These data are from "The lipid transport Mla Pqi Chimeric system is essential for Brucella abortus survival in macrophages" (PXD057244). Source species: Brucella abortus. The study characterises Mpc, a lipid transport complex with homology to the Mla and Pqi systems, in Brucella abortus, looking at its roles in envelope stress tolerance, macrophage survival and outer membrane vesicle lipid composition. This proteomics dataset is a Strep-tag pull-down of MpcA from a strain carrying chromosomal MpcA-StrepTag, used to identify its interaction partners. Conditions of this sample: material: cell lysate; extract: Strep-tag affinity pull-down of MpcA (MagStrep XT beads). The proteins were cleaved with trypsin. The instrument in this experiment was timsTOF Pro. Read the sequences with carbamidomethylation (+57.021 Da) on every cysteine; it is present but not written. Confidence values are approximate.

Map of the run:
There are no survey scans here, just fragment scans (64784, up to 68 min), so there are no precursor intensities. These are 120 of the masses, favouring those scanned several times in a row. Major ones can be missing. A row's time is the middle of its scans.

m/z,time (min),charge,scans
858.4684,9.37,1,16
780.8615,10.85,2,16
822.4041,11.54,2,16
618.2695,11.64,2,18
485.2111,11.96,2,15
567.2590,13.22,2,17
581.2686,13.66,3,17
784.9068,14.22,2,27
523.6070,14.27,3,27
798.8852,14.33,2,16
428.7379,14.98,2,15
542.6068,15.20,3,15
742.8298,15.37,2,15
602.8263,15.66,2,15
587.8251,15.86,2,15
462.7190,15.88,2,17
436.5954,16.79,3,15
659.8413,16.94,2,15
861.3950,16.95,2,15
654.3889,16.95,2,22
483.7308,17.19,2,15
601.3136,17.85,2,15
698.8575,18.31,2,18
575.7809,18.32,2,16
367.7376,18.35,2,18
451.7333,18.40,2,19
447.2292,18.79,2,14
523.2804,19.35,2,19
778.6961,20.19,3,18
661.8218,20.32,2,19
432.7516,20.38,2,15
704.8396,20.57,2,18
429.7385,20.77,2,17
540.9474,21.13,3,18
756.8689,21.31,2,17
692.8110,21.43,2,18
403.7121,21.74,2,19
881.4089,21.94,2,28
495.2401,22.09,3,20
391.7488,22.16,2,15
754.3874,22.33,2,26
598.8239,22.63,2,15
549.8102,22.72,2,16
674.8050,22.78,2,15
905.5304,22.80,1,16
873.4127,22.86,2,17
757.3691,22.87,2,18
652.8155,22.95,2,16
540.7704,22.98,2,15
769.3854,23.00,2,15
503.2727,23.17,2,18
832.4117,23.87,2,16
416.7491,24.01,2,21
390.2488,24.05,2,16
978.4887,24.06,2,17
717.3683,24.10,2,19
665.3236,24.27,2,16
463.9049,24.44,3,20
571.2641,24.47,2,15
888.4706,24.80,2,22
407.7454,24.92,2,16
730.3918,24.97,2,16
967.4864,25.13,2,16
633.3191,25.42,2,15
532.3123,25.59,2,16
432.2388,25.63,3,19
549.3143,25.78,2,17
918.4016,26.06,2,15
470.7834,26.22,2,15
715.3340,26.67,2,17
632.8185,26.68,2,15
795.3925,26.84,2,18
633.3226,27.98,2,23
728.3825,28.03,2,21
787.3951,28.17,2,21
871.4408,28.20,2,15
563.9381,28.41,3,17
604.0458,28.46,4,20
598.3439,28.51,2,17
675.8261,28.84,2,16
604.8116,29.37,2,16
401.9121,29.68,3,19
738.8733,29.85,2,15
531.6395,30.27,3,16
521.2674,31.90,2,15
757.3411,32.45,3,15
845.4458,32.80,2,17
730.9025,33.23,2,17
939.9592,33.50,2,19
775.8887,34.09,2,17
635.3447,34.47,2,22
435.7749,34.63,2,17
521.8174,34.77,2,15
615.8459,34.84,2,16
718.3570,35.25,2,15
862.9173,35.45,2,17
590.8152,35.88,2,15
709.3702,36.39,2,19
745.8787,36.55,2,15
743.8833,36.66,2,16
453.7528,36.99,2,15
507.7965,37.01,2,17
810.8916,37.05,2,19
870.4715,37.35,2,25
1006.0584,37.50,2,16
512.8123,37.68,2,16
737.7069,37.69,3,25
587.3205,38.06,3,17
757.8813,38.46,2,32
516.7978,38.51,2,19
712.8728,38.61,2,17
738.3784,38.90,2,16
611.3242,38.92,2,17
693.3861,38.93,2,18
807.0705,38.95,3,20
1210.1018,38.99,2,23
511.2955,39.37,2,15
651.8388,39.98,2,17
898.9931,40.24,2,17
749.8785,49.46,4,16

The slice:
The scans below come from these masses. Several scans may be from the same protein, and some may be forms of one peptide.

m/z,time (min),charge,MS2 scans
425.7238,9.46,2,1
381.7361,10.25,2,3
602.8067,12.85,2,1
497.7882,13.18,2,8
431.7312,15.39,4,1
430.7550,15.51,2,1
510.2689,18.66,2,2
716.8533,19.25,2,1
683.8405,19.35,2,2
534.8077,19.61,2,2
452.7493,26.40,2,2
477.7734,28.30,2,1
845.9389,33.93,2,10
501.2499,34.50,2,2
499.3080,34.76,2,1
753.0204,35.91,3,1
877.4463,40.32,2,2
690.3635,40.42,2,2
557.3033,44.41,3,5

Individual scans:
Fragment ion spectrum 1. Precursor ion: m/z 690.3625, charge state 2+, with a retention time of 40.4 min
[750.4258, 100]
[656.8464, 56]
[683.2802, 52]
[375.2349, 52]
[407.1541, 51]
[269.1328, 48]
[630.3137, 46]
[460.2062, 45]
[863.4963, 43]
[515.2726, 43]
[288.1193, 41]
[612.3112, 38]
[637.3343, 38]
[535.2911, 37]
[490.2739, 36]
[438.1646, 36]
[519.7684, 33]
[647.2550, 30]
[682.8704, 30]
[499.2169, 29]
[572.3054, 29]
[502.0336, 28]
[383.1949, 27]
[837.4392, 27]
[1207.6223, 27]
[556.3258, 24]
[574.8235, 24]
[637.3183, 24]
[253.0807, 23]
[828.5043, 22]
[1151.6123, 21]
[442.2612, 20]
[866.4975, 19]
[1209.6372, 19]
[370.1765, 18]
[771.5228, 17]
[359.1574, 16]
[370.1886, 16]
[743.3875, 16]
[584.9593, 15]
Identified fragments: 375.23 [y3] | 637.33 [y5] | 750.43 [y6] | 863.50 [y7] | 1207.62 [y11] | 359.16 [b4] | 460.21 [b5] | 630.31 [b7] | 743.39 [b8] | 499.22 [b6-H2O] | 288.12 [TGE internal]
Best candidate: ATGETGILFDSLR
Assignment confidence: 99%

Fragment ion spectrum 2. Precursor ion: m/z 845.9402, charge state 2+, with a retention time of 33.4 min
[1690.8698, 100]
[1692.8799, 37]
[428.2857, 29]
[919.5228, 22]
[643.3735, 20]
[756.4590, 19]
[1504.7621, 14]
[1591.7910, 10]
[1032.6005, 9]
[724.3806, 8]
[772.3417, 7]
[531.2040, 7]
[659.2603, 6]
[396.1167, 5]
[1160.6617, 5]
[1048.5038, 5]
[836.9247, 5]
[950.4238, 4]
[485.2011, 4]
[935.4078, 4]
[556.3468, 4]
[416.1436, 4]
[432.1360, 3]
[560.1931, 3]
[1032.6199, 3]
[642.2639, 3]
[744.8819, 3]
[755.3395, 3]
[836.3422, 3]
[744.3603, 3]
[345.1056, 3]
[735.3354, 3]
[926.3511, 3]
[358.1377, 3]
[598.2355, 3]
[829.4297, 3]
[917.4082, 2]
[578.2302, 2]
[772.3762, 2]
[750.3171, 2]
Identified fragments: none
Best candidate: unassigned
Part of the spectrum fits: VSGGNDQLYLSQPLAK (2+, m/z 845.44): 428.29 [y4] | 556.35 [y5] | 643.37 [y6] | 756.46 [y7] | 919.52 [y8] | 1160.66 [y10]

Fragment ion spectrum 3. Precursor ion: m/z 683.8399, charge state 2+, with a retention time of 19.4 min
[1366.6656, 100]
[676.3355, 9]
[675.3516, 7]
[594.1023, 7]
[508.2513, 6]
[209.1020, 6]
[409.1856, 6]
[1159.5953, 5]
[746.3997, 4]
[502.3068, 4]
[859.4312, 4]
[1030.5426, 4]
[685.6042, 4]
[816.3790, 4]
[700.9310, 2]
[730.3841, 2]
Identified fragments: 859.43 [y8] | 209.10 [b2] | 409.19 [b4] | 508.25 [b5] | 1366.67 [parent]
Best candidate: HAEAVNALEEAGR
Assignment confidence: 90%

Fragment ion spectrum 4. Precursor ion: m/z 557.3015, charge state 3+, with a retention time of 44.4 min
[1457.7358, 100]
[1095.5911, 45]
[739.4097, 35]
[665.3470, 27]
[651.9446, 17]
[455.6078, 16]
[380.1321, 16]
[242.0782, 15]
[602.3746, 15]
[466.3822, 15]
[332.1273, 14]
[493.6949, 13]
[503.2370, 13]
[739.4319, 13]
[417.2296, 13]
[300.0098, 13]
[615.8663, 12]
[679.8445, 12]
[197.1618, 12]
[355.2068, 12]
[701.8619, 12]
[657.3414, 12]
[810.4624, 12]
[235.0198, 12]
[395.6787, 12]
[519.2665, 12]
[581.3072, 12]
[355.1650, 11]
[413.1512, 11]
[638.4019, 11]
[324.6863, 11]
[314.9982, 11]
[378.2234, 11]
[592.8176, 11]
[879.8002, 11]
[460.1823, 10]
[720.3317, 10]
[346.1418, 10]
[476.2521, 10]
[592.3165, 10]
Identified fragments: none
Best candidate: no reliable match

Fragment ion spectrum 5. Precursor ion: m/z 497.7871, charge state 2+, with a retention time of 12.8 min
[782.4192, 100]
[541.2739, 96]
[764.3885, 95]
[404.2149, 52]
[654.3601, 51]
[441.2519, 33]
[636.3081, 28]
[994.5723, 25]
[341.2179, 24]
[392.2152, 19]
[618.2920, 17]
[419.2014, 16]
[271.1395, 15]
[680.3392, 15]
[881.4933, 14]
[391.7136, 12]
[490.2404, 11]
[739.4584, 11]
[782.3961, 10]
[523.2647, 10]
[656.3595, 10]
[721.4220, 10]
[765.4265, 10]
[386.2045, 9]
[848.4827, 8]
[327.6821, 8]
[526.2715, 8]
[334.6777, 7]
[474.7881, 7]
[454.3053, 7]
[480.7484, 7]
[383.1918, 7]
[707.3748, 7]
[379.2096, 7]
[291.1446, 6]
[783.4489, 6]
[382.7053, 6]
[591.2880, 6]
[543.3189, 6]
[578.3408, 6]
Identified fragments: 404.21 [y4] | 541.27 [y5] | 271.14 [y5(2+)] | 654.36 [y6] | 327.68 [y6(2+)] | 782.42 [y7] | 391.71 [y7(2+)] | 881.49 [y8] | 441.25 [y8(2+)] | 341.22 [b3] | 454.31 [b4] | 386.20 [y4-H2O] | 523.26 [y5-H2O] | 382.71 [y7-H2O(2+)] | 994.57 [parent] | 379.21 [QLH internal]
Best candidate: LVQLHGAEK
Assignment confidence: 99%

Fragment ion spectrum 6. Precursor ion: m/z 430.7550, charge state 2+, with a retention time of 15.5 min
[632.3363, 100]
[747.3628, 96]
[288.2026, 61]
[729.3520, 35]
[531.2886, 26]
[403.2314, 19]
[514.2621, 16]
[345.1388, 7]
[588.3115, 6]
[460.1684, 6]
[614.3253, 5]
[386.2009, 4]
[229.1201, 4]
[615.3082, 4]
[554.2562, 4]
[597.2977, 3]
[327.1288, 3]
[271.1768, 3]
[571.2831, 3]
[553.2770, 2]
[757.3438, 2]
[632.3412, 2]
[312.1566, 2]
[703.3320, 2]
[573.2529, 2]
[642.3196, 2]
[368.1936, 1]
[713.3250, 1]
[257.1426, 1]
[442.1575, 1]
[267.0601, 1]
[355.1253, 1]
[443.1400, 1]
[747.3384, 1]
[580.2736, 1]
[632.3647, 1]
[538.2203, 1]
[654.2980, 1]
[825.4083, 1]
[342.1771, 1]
Identified fragments: none
Best candidate: unidentified
Part of the spectrum fits: LDTQDIR (2+, m/z 430.73): 229.12 [b2] | 288.20 [y2] | 403.23 [y3] | 531.29 [y4] | 573.25 [b5] | 632.34 [y5] | 747.36 [y6]

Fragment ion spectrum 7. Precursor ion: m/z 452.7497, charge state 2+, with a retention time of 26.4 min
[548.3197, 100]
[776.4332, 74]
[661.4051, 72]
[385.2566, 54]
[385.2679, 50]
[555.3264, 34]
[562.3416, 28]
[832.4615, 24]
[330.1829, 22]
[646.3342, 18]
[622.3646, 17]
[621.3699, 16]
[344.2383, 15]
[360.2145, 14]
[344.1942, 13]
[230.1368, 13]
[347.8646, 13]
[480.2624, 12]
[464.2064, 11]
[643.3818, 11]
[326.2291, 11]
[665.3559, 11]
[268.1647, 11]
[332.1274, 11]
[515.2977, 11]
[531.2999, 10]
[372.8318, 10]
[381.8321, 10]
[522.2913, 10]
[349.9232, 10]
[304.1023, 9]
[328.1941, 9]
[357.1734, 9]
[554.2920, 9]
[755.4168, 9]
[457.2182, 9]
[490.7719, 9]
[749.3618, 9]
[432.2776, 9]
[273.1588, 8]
Identified fragments: 385.26 [y3] | 548.32 [y4] | 661.41 [y5] | 776.43 [y6] | 357.17 [b4]
Best candidate: GADLYPIR
Assignment confidence: 99%

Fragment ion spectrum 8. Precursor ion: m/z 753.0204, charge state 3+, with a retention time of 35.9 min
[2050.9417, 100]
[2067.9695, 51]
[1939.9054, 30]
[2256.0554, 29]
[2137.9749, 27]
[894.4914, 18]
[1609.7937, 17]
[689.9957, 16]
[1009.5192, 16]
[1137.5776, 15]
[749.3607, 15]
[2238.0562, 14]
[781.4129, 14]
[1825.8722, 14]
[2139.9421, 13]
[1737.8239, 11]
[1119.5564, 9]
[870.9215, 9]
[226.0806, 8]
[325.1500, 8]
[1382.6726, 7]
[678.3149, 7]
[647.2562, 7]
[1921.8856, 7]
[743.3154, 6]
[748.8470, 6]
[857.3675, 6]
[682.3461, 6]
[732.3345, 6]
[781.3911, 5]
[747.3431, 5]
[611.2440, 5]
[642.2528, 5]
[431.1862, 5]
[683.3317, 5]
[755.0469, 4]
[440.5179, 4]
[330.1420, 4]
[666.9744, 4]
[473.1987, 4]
Identified fragments: none
Best candidate: no peptide assigned
Part of the spectrum fits: TSQNSELNNMQDLVEDYKK (3+, m/z 752.68): 431.19 [b4] | 781.41 [y6] | 894.49 [y7] | 1009.52 [y8] | 1137.58 [y9] | 1609.79 [y13] | 1825.87 [y15] | 1939.91 [y16] | 2067.97 [y17]

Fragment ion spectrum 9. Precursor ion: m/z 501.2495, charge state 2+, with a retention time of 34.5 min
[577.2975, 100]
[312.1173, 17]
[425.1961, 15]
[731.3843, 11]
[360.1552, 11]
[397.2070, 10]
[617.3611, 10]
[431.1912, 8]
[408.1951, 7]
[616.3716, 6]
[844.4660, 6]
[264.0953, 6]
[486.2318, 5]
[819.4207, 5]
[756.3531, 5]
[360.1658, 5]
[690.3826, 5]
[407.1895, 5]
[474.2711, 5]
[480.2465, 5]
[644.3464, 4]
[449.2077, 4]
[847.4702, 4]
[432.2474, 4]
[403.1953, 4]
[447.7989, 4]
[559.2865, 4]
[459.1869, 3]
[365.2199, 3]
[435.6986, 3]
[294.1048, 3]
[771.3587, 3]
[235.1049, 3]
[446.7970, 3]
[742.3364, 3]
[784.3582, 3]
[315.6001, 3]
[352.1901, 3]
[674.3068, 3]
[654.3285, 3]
Identified fragments: none
Best candidate: no confident match

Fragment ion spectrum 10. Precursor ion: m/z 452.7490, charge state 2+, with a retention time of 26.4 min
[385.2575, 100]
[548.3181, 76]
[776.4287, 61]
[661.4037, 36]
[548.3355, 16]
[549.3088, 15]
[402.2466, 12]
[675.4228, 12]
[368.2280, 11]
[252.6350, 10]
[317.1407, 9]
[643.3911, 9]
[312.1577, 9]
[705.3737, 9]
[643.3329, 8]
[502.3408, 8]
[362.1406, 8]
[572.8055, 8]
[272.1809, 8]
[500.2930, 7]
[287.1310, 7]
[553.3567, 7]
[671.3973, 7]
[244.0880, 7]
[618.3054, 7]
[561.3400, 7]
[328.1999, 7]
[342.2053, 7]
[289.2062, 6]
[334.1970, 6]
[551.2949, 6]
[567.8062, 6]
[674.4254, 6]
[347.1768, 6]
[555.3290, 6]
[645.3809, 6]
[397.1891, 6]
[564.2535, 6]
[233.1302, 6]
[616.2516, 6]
The same precursor as scan 7 and at about the same time. Recurring here: scan 7's y3, y4, y5 and y6.
Identified fragments: 385.26 [y3] | 548.32 [y4] | 661.40 [y5] | 776.43 [y6] | 244.09 [b3] | 368.23 [y3-NH3]
Best candidate: GADLYPIR
Assignment confidence: 99%

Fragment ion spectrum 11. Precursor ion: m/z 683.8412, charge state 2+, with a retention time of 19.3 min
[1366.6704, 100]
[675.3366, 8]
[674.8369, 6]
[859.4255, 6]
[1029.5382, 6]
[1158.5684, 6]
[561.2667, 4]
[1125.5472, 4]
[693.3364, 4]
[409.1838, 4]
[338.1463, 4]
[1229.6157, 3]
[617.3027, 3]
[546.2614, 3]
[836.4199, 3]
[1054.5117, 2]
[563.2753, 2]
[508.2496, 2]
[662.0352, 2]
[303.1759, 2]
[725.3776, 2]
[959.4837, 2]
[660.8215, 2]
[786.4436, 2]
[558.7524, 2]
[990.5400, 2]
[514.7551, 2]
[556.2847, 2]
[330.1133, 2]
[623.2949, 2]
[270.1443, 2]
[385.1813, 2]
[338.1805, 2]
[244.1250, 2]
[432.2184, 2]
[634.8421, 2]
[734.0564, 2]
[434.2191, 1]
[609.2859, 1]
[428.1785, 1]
Same precursor as scan 3 and at about the same time. Recurring here: that scan's b4, b5 and y8.
Identified fragments: 303.18 [y3] | 432.22 [y4] | 561.27 [y5] | 859.43 [y8] | 1029.54 [y10] | 1158.57 [y11] | 1229.62 [y12] | 338.15 [b3] | 409.18 [b4] | 508.25 [b5] | 693.34 [b7] | 674.84 [parent-H2O(2+)] | 675.34 [parent-NH3(2+)] | 1366.67 [parent]
Best candidate: HAEAVNALEEAGR
Assignment confidence: 99%

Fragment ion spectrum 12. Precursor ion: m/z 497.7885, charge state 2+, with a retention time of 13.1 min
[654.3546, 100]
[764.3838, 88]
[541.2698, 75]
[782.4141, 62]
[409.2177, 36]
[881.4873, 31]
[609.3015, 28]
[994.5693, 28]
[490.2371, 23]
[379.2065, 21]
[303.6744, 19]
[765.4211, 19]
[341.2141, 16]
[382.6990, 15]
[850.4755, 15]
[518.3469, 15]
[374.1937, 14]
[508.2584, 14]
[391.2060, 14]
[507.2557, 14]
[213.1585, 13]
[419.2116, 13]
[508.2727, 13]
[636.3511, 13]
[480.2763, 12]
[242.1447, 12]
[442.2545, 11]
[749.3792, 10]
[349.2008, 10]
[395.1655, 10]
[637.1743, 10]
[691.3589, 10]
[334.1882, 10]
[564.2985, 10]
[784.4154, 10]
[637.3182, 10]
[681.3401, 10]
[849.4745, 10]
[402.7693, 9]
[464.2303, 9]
The same precursor as scan 5 and at about the same time. The peaks in common include scan 5's b3, y5, y6, y7 and y8.
Identified fragments: 541.27 [y5] | 654.35 [y6] | 782.41 [y7] | 881.49 [y8] | 213.16 [b2] | 341.21 [b3] | 636.35 [y6-H2O] | 637.32 [y6-NH3] | 382.70 [y7-H2O(2+)] | 994.57 [parent] | 379.21 [QLH internal] | 395.17 [HGAE internal]
Best candidate: LVQLHGAEK
Assignment confidence: 99%

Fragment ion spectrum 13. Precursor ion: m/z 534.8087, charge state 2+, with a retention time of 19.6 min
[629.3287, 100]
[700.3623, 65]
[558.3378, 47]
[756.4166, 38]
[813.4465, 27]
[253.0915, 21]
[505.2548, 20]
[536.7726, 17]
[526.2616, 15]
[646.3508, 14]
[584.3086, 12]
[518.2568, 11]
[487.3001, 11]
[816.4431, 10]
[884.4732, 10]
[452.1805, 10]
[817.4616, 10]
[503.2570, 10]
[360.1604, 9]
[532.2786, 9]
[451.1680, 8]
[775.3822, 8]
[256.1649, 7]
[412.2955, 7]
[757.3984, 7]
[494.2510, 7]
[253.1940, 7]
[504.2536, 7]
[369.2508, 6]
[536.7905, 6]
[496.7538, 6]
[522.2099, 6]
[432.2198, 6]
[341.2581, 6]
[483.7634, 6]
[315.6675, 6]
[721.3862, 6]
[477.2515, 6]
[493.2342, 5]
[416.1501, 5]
Identified fragments: 532.28 [y6] | 629.33 [y7] | 700.36 [y8] | 813.45 [y9] | 884.47 [y10] | 256.16 [b3] | 369.25 [b4]
Best candidate: LAAIAPGGAEAK
Assignment confidence: 90%

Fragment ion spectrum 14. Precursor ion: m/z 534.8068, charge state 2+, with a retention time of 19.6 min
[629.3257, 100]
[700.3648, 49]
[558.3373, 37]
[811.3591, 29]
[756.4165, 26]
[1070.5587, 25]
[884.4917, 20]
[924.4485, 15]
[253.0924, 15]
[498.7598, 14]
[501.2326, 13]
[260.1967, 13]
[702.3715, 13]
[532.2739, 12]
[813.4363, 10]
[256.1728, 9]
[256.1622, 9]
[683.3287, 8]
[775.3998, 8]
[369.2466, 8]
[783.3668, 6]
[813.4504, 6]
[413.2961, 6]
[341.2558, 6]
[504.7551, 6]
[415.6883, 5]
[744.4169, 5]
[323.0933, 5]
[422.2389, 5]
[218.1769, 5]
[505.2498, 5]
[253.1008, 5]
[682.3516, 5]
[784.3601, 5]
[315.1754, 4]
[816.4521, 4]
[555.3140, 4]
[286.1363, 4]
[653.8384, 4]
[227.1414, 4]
The same precursor as scan 13 and at about the same time. The peaks in common include scan 13's b3, b4, y6, y7, y8, y9 and y10.
Identified fragments: 532.27 [y6] | 629.33 [y7] | 700.36 [y8] | 813.45 [y9] | 884.49 [y10] | 256.16 [b3] | 369.25 [b4] | 682.35 [y8-H2O] | 683.33 [y8-NH3] | 341.26 [a4]
Best candidate: LAAIAPGGAEAK
Assignment confidence: 90%

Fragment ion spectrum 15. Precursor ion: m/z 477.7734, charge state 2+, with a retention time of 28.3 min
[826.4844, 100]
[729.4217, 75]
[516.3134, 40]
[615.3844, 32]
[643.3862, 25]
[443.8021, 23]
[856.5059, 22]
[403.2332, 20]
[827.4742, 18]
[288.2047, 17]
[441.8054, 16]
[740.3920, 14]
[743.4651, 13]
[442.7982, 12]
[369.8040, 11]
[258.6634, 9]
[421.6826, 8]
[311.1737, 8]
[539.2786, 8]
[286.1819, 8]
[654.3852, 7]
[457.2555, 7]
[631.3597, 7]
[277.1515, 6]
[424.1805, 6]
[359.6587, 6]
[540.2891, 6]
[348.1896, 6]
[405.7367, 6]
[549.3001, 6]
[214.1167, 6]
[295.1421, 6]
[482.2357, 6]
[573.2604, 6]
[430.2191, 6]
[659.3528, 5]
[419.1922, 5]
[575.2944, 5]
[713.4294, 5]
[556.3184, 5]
Identified fragments: 288.20 [y2] | 403.23 [y3] | 516.31 [y4] | 258.66 [y4(2+)] | 615.38 [y5] | 729.42 [y6] | 826.48 [y7] | 311.17 [PNV internal]
Best candidate: GAPNVIDIR
Assignment confidence: 99%

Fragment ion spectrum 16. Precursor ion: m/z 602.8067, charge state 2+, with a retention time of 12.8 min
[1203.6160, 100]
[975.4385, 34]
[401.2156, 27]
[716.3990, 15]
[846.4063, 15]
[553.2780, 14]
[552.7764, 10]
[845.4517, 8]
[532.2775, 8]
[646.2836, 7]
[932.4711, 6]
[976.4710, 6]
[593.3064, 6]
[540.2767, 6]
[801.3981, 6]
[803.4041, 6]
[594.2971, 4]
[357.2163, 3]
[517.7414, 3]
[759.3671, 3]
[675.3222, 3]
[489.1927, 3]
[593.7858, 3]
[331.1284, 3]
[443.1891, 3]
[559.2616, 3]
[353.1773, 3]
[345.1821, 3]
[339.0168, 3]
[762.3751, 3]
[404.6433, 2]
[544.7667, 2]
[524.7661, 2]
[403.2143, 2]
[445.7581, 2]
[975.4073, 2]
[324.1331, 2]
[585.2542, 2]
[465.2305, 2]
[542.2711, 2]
Identified fragments: 532.28 [y5] | 716.40 [y7] | 845.45 [y8] | 932.47 [y9] | 489.19 [b5] | 585.25 [b6-NH3] | 593.79 [parent-H2O(2+)]
Best candidate: SANSELATANAR
Assignment confidence: 90%

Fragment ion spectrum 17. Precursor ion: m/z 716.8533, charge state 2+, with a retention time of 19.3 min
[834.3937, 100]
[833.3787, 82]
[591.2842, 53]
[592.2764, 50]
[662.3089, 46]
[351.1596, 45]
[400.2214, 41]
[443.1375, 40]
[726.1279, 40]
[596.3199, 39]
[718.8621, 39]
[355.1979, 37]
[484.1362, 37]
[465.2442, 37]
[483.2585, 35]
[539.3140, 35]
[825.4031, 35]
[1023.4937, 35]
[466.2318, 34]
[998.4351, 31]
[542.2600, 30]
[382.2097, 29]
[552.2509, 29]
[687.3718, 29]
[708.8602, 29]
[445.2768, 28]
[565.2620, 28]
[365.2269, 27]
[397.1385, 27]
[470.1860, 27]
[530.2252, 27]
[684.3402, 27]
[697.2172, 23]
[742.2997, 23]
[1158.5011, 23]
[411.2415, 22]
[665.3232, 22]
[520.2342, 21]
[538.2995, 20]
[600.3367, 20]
Identified fragments: 520.23 [y4] | 591.28 [y5] | 662.31 [y6] | 833.38 [y8] | 400.22 [b4] | 600.34 [b6] | 565.26 [y11-H2O(2+)] | 382.21 [b4-H2O] | 483.26 [b5-H2O] | 825.40 [b9-NH3]
Best candidate: TALNTVGNAAESER
Assignment confidence: 90%

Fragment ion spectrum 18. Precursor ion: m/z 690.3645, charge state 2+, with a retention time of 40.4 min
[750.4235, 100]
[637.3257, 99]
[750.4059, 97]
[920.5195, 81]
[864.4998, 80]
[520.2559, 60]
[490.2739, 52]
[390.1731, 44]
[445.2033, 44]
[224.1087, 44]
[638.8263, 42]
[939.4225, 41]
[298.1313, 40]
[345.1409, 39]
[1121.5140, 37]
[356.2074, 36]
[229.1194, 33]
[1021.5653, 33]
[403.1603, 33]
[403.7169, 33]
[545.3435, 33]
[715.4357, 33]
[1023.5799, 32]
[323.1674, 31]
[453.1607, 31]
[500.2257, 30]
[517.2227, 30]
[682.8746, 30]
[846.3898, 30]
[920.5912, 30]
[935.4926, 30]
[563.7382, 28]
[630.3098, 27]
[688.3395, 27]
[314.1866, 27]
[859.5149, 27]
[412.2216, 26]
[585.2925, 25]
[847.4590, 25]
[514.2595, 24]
Identified fragments: 637.33 [y5] | 750.41 [y6] | 920.52 [y8] | 1021.57 [y9] | 517.22 [b6] | 630.31 [b7] | 345.14 [GETG internal]
Best candidate: ATGETGILFDSLR
Assignment confidence: 90%

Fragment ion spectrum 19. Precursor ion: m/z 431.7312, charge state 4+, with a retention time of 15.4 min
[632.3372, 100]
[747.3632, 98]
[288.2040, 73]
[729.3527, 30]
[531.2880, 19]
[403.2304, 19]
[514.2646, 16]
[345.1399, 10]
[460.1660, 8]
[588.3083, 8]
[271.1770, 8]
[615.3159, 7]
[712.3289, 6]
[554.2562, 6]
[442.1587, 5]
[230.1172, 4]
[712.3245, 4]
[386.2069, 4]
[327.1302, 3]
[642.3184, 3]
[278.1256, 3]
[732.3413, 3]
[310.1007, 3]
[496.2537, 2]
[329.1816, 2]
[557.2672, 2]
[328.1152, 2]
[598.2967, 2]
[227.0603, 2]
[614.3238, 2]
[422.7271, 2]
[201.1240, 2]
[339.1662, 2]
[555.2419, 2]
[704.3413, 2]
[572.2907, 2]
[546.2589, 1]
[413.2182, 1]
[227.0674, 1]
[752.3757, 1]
Identified fragments: none
Best candidate: unidentified

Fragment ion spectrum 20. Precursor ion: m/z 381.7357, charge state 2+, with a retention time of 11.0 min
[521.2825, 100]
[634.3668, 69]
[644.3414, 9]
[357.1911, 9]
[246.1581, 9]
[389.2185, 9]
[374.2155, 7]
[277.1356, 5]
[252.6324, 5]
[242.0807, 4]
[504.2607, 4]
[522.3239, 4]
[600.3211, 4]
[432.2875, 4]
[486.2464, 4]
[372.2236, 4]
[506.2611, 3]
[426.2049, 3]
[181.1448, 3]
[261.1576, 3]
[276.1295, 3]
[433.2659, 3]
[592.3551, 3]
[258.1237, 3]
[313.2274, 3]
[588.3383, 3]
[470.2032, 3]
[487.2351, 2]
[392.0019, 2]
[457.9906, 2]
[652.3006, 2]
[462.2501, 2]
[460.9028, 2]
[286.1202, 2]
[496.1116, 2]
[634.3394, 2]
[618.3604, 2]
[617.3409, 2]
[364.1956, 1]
Identified fragments: 592.36 [y5] | 389.22 [b4]
Best candidate: AVFAARK
Assignment confidence: 35%

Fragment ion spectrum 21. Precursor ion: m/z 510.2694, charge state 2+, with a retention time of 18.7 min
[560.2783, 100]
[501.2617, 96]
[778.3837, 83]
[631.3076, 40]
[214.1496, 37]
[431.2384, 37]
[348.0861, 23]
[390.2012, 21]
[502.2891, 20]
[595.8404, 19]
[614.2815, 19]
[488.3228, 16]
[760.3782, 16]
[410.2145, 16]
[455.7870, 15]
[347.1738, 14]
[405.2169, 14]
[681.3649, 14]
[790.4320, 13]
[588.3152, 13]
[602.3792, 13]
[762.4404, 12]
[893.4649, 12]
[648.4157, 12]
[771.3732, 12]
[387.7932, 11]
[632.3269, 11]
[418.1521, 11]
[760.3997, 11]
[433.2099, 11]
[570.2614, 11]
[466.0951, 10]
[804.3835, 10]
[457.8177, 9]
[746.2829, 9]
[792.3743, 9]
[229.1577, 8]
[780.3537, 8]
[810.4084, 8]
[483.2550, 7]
Identified fragments: 431.24 [y3] | 560.28 [y4] | 631.31 [y5] | 778.38 [y6] | 614.28 [y5-NH3] | 760.38 [y6-H2O] | 501.26 [parent-H2O(2+)]
Best candidate: QLFAEQQR
Assignment confidence: 98%

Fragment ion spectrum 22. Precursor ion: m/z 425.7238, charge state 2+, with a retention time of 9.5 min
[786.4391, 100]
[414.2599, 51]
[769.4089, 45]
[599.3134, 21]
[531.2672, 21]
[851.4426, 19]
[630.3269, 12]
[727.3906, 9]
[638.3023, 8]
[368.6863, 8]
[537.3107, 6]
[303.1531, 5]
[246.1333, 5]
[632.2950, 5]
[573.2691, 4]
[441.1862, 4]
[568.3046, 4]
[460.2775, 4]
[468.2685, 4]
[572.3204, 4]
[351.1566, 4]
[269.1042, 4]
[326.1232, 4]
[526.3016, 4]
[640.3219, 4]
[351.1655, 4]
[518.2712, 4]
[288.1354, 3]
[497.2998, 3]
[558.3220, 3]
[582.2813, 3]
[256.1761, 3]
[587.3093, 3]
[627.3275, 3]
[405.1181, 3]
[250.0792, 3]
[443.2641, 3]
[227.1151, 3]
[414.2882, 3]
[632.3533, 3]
Identified fragments: none
Best candidate: unassigned

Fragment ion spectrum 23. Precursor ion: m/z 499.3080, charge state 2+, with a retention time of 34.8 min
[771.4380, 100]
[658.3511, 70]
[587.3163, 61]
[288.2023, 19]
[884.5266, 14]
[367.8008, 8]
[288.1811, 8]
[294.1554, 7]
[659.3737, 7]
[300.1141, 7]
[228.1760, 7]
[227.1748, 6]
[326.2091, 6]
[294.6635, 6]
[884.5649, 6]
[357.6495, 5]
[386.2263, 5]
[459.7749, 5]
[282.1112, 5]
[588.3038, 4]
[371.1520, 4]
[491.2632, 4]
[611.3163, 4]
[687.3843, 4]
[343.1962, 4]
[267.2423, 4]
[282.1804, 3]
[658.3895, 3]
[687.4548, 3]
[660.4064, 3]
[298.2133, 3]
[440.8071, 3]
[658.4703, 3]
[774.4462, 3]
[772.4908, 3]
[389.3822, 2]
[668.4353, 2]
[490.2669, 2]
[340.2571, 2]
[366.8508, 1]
Identified fragments: 288.20 [y2] | 490.27 [y4] | 587.32 [y5] | 294.16 [y5(2+)] | 658.35 [y6] | 771.44 [y7] | 386.23 [y7(2+)] | 884.53 [y8] | 227.17 [b2] | 340.26 [b3] | 282.18 [IAP internal] | 298.21 [LIA internal]
Best candidate: ILIAPSDLR
Assignment confidence: 99%

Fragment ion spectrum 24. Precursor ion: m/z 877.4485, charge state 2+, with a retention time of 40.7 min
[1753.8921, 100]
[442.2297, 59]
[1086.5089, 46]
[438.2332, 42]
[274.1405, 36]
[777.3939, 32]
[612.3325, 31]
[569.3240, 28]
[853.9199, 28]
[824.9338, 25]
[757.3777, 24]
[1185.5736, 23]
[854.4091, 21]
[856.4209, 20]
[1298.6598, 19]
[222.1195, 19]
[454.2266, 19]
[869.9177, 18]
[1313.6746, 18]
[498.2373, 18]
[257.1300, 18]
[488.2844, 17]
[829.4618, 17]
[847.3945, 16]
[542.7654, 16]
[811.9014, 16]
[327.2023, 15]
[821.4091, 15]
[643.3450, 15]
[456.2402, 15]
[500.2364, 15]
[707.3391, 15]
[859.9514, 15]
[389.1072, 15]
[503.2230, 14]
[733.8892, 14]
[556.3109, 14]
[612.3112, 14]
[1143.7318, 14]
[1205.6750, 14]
Identified fragments: 274.14 [y3] | 442.23 [y5] | 854.41 [y9] | 1086.51 [y11] | 1185.57 [y12] | 1298.66 [y13] | 777.39 [y16(2+)] | 456.24 [b5] | 569.32 [b6] | 824.93 [b17(2+)] | 811.90 [y17-H2O(2+)] | 438.23 [b5-H2O] | 1753.89 [parent] | 643.35 [PTIVTM internal]
Best candidate: LSGPTIVTMGHAFPAPAS
Assignment confidence: 90%

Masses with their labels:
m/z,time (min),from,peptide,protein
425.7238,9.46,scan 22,unassigned,-
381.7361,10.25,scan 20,AVFAARK (only a guess),"Omega-amino acid--pyruvate aminotransferase (Q579E4), if the peptide is right"
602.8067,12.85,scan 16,SANSELATANAR,Heparinase II/III-like C-terminal domain-containing protein (Q57B72)
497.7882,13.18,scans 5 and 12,LVQLHGAEK,Omega-amino acid--pyruvate aminotransferase (Q579E4)
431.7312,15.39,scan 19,unassigned,-
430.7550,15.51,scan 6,unassigned,-
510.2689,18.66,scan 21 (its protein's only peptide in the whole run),QLFAEQQR,"Glycosyl transferase, group 2 family protein (Q57DH5) (rests on one peptide)"
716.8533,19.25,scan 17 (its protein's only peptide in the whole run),TALNTVGNAAESER,DUF218 domain-containing protein (Q57AR0) (rests on one peptide)
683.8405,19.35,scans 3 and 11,HAEAVNALEEAGR,DUF2849 domain-containing protein (Q57FJ7)
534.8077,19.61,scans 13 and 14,LAAIAPGGAEAK,Omega-amino acid--pyruvate aminotransferase (Q579E4)
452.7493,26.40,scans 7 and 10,GADLYPIR,DUF2849 domain-containing protein (Q57FJ7)
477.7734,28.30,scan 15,GAPNVIDIR,Omega-amino acid--pyruvate aminotransferase (Q579E4)
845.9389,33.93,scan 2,unassigned,-
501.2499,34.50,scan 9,unassigned,-
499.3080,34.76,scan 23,ILIAPSDLR,Heparinase II/III-like C-terminal domain-containing protein (Q57B72)
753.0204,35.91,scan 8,unassigned,-
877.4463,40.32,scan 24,LSGPTIVTMGHAFPAPAS,DUF2849 domain-containing protein (Q57FJ7)
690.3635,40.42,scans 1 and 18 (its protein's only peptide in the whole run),ATGETGILFDSLR,RES domain-containing protein (Q576Y7) (rests on one peptide)
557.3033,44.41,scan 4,unassigned,-

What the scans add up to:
- Scans 3, 7, 10, 11 and 24: 3 peptides of DUF2849 domain-containing protein (BruAb1_0176, Q57FJ7). These scans cover residues 37-49, 69-76 and 83-100 of its 100 residues.
- Scans 5, 12, 13, 14 and 15: 3 peptides of Omega-amino acid--pyruvate aminotransferase (BruAb2_0307, Q579E4). These scans cover residues 96-107, 207-215 and 364-372 of its 442 residues. Scan 20 may belong here too.
- Scans 16 and 23: 2 peptides of Heparinase II/III-like C-terminal domain-containing protein (BruAb1_1795, Q57B72). These scans cover residues 45-53 and 107-118 of its 571 residues.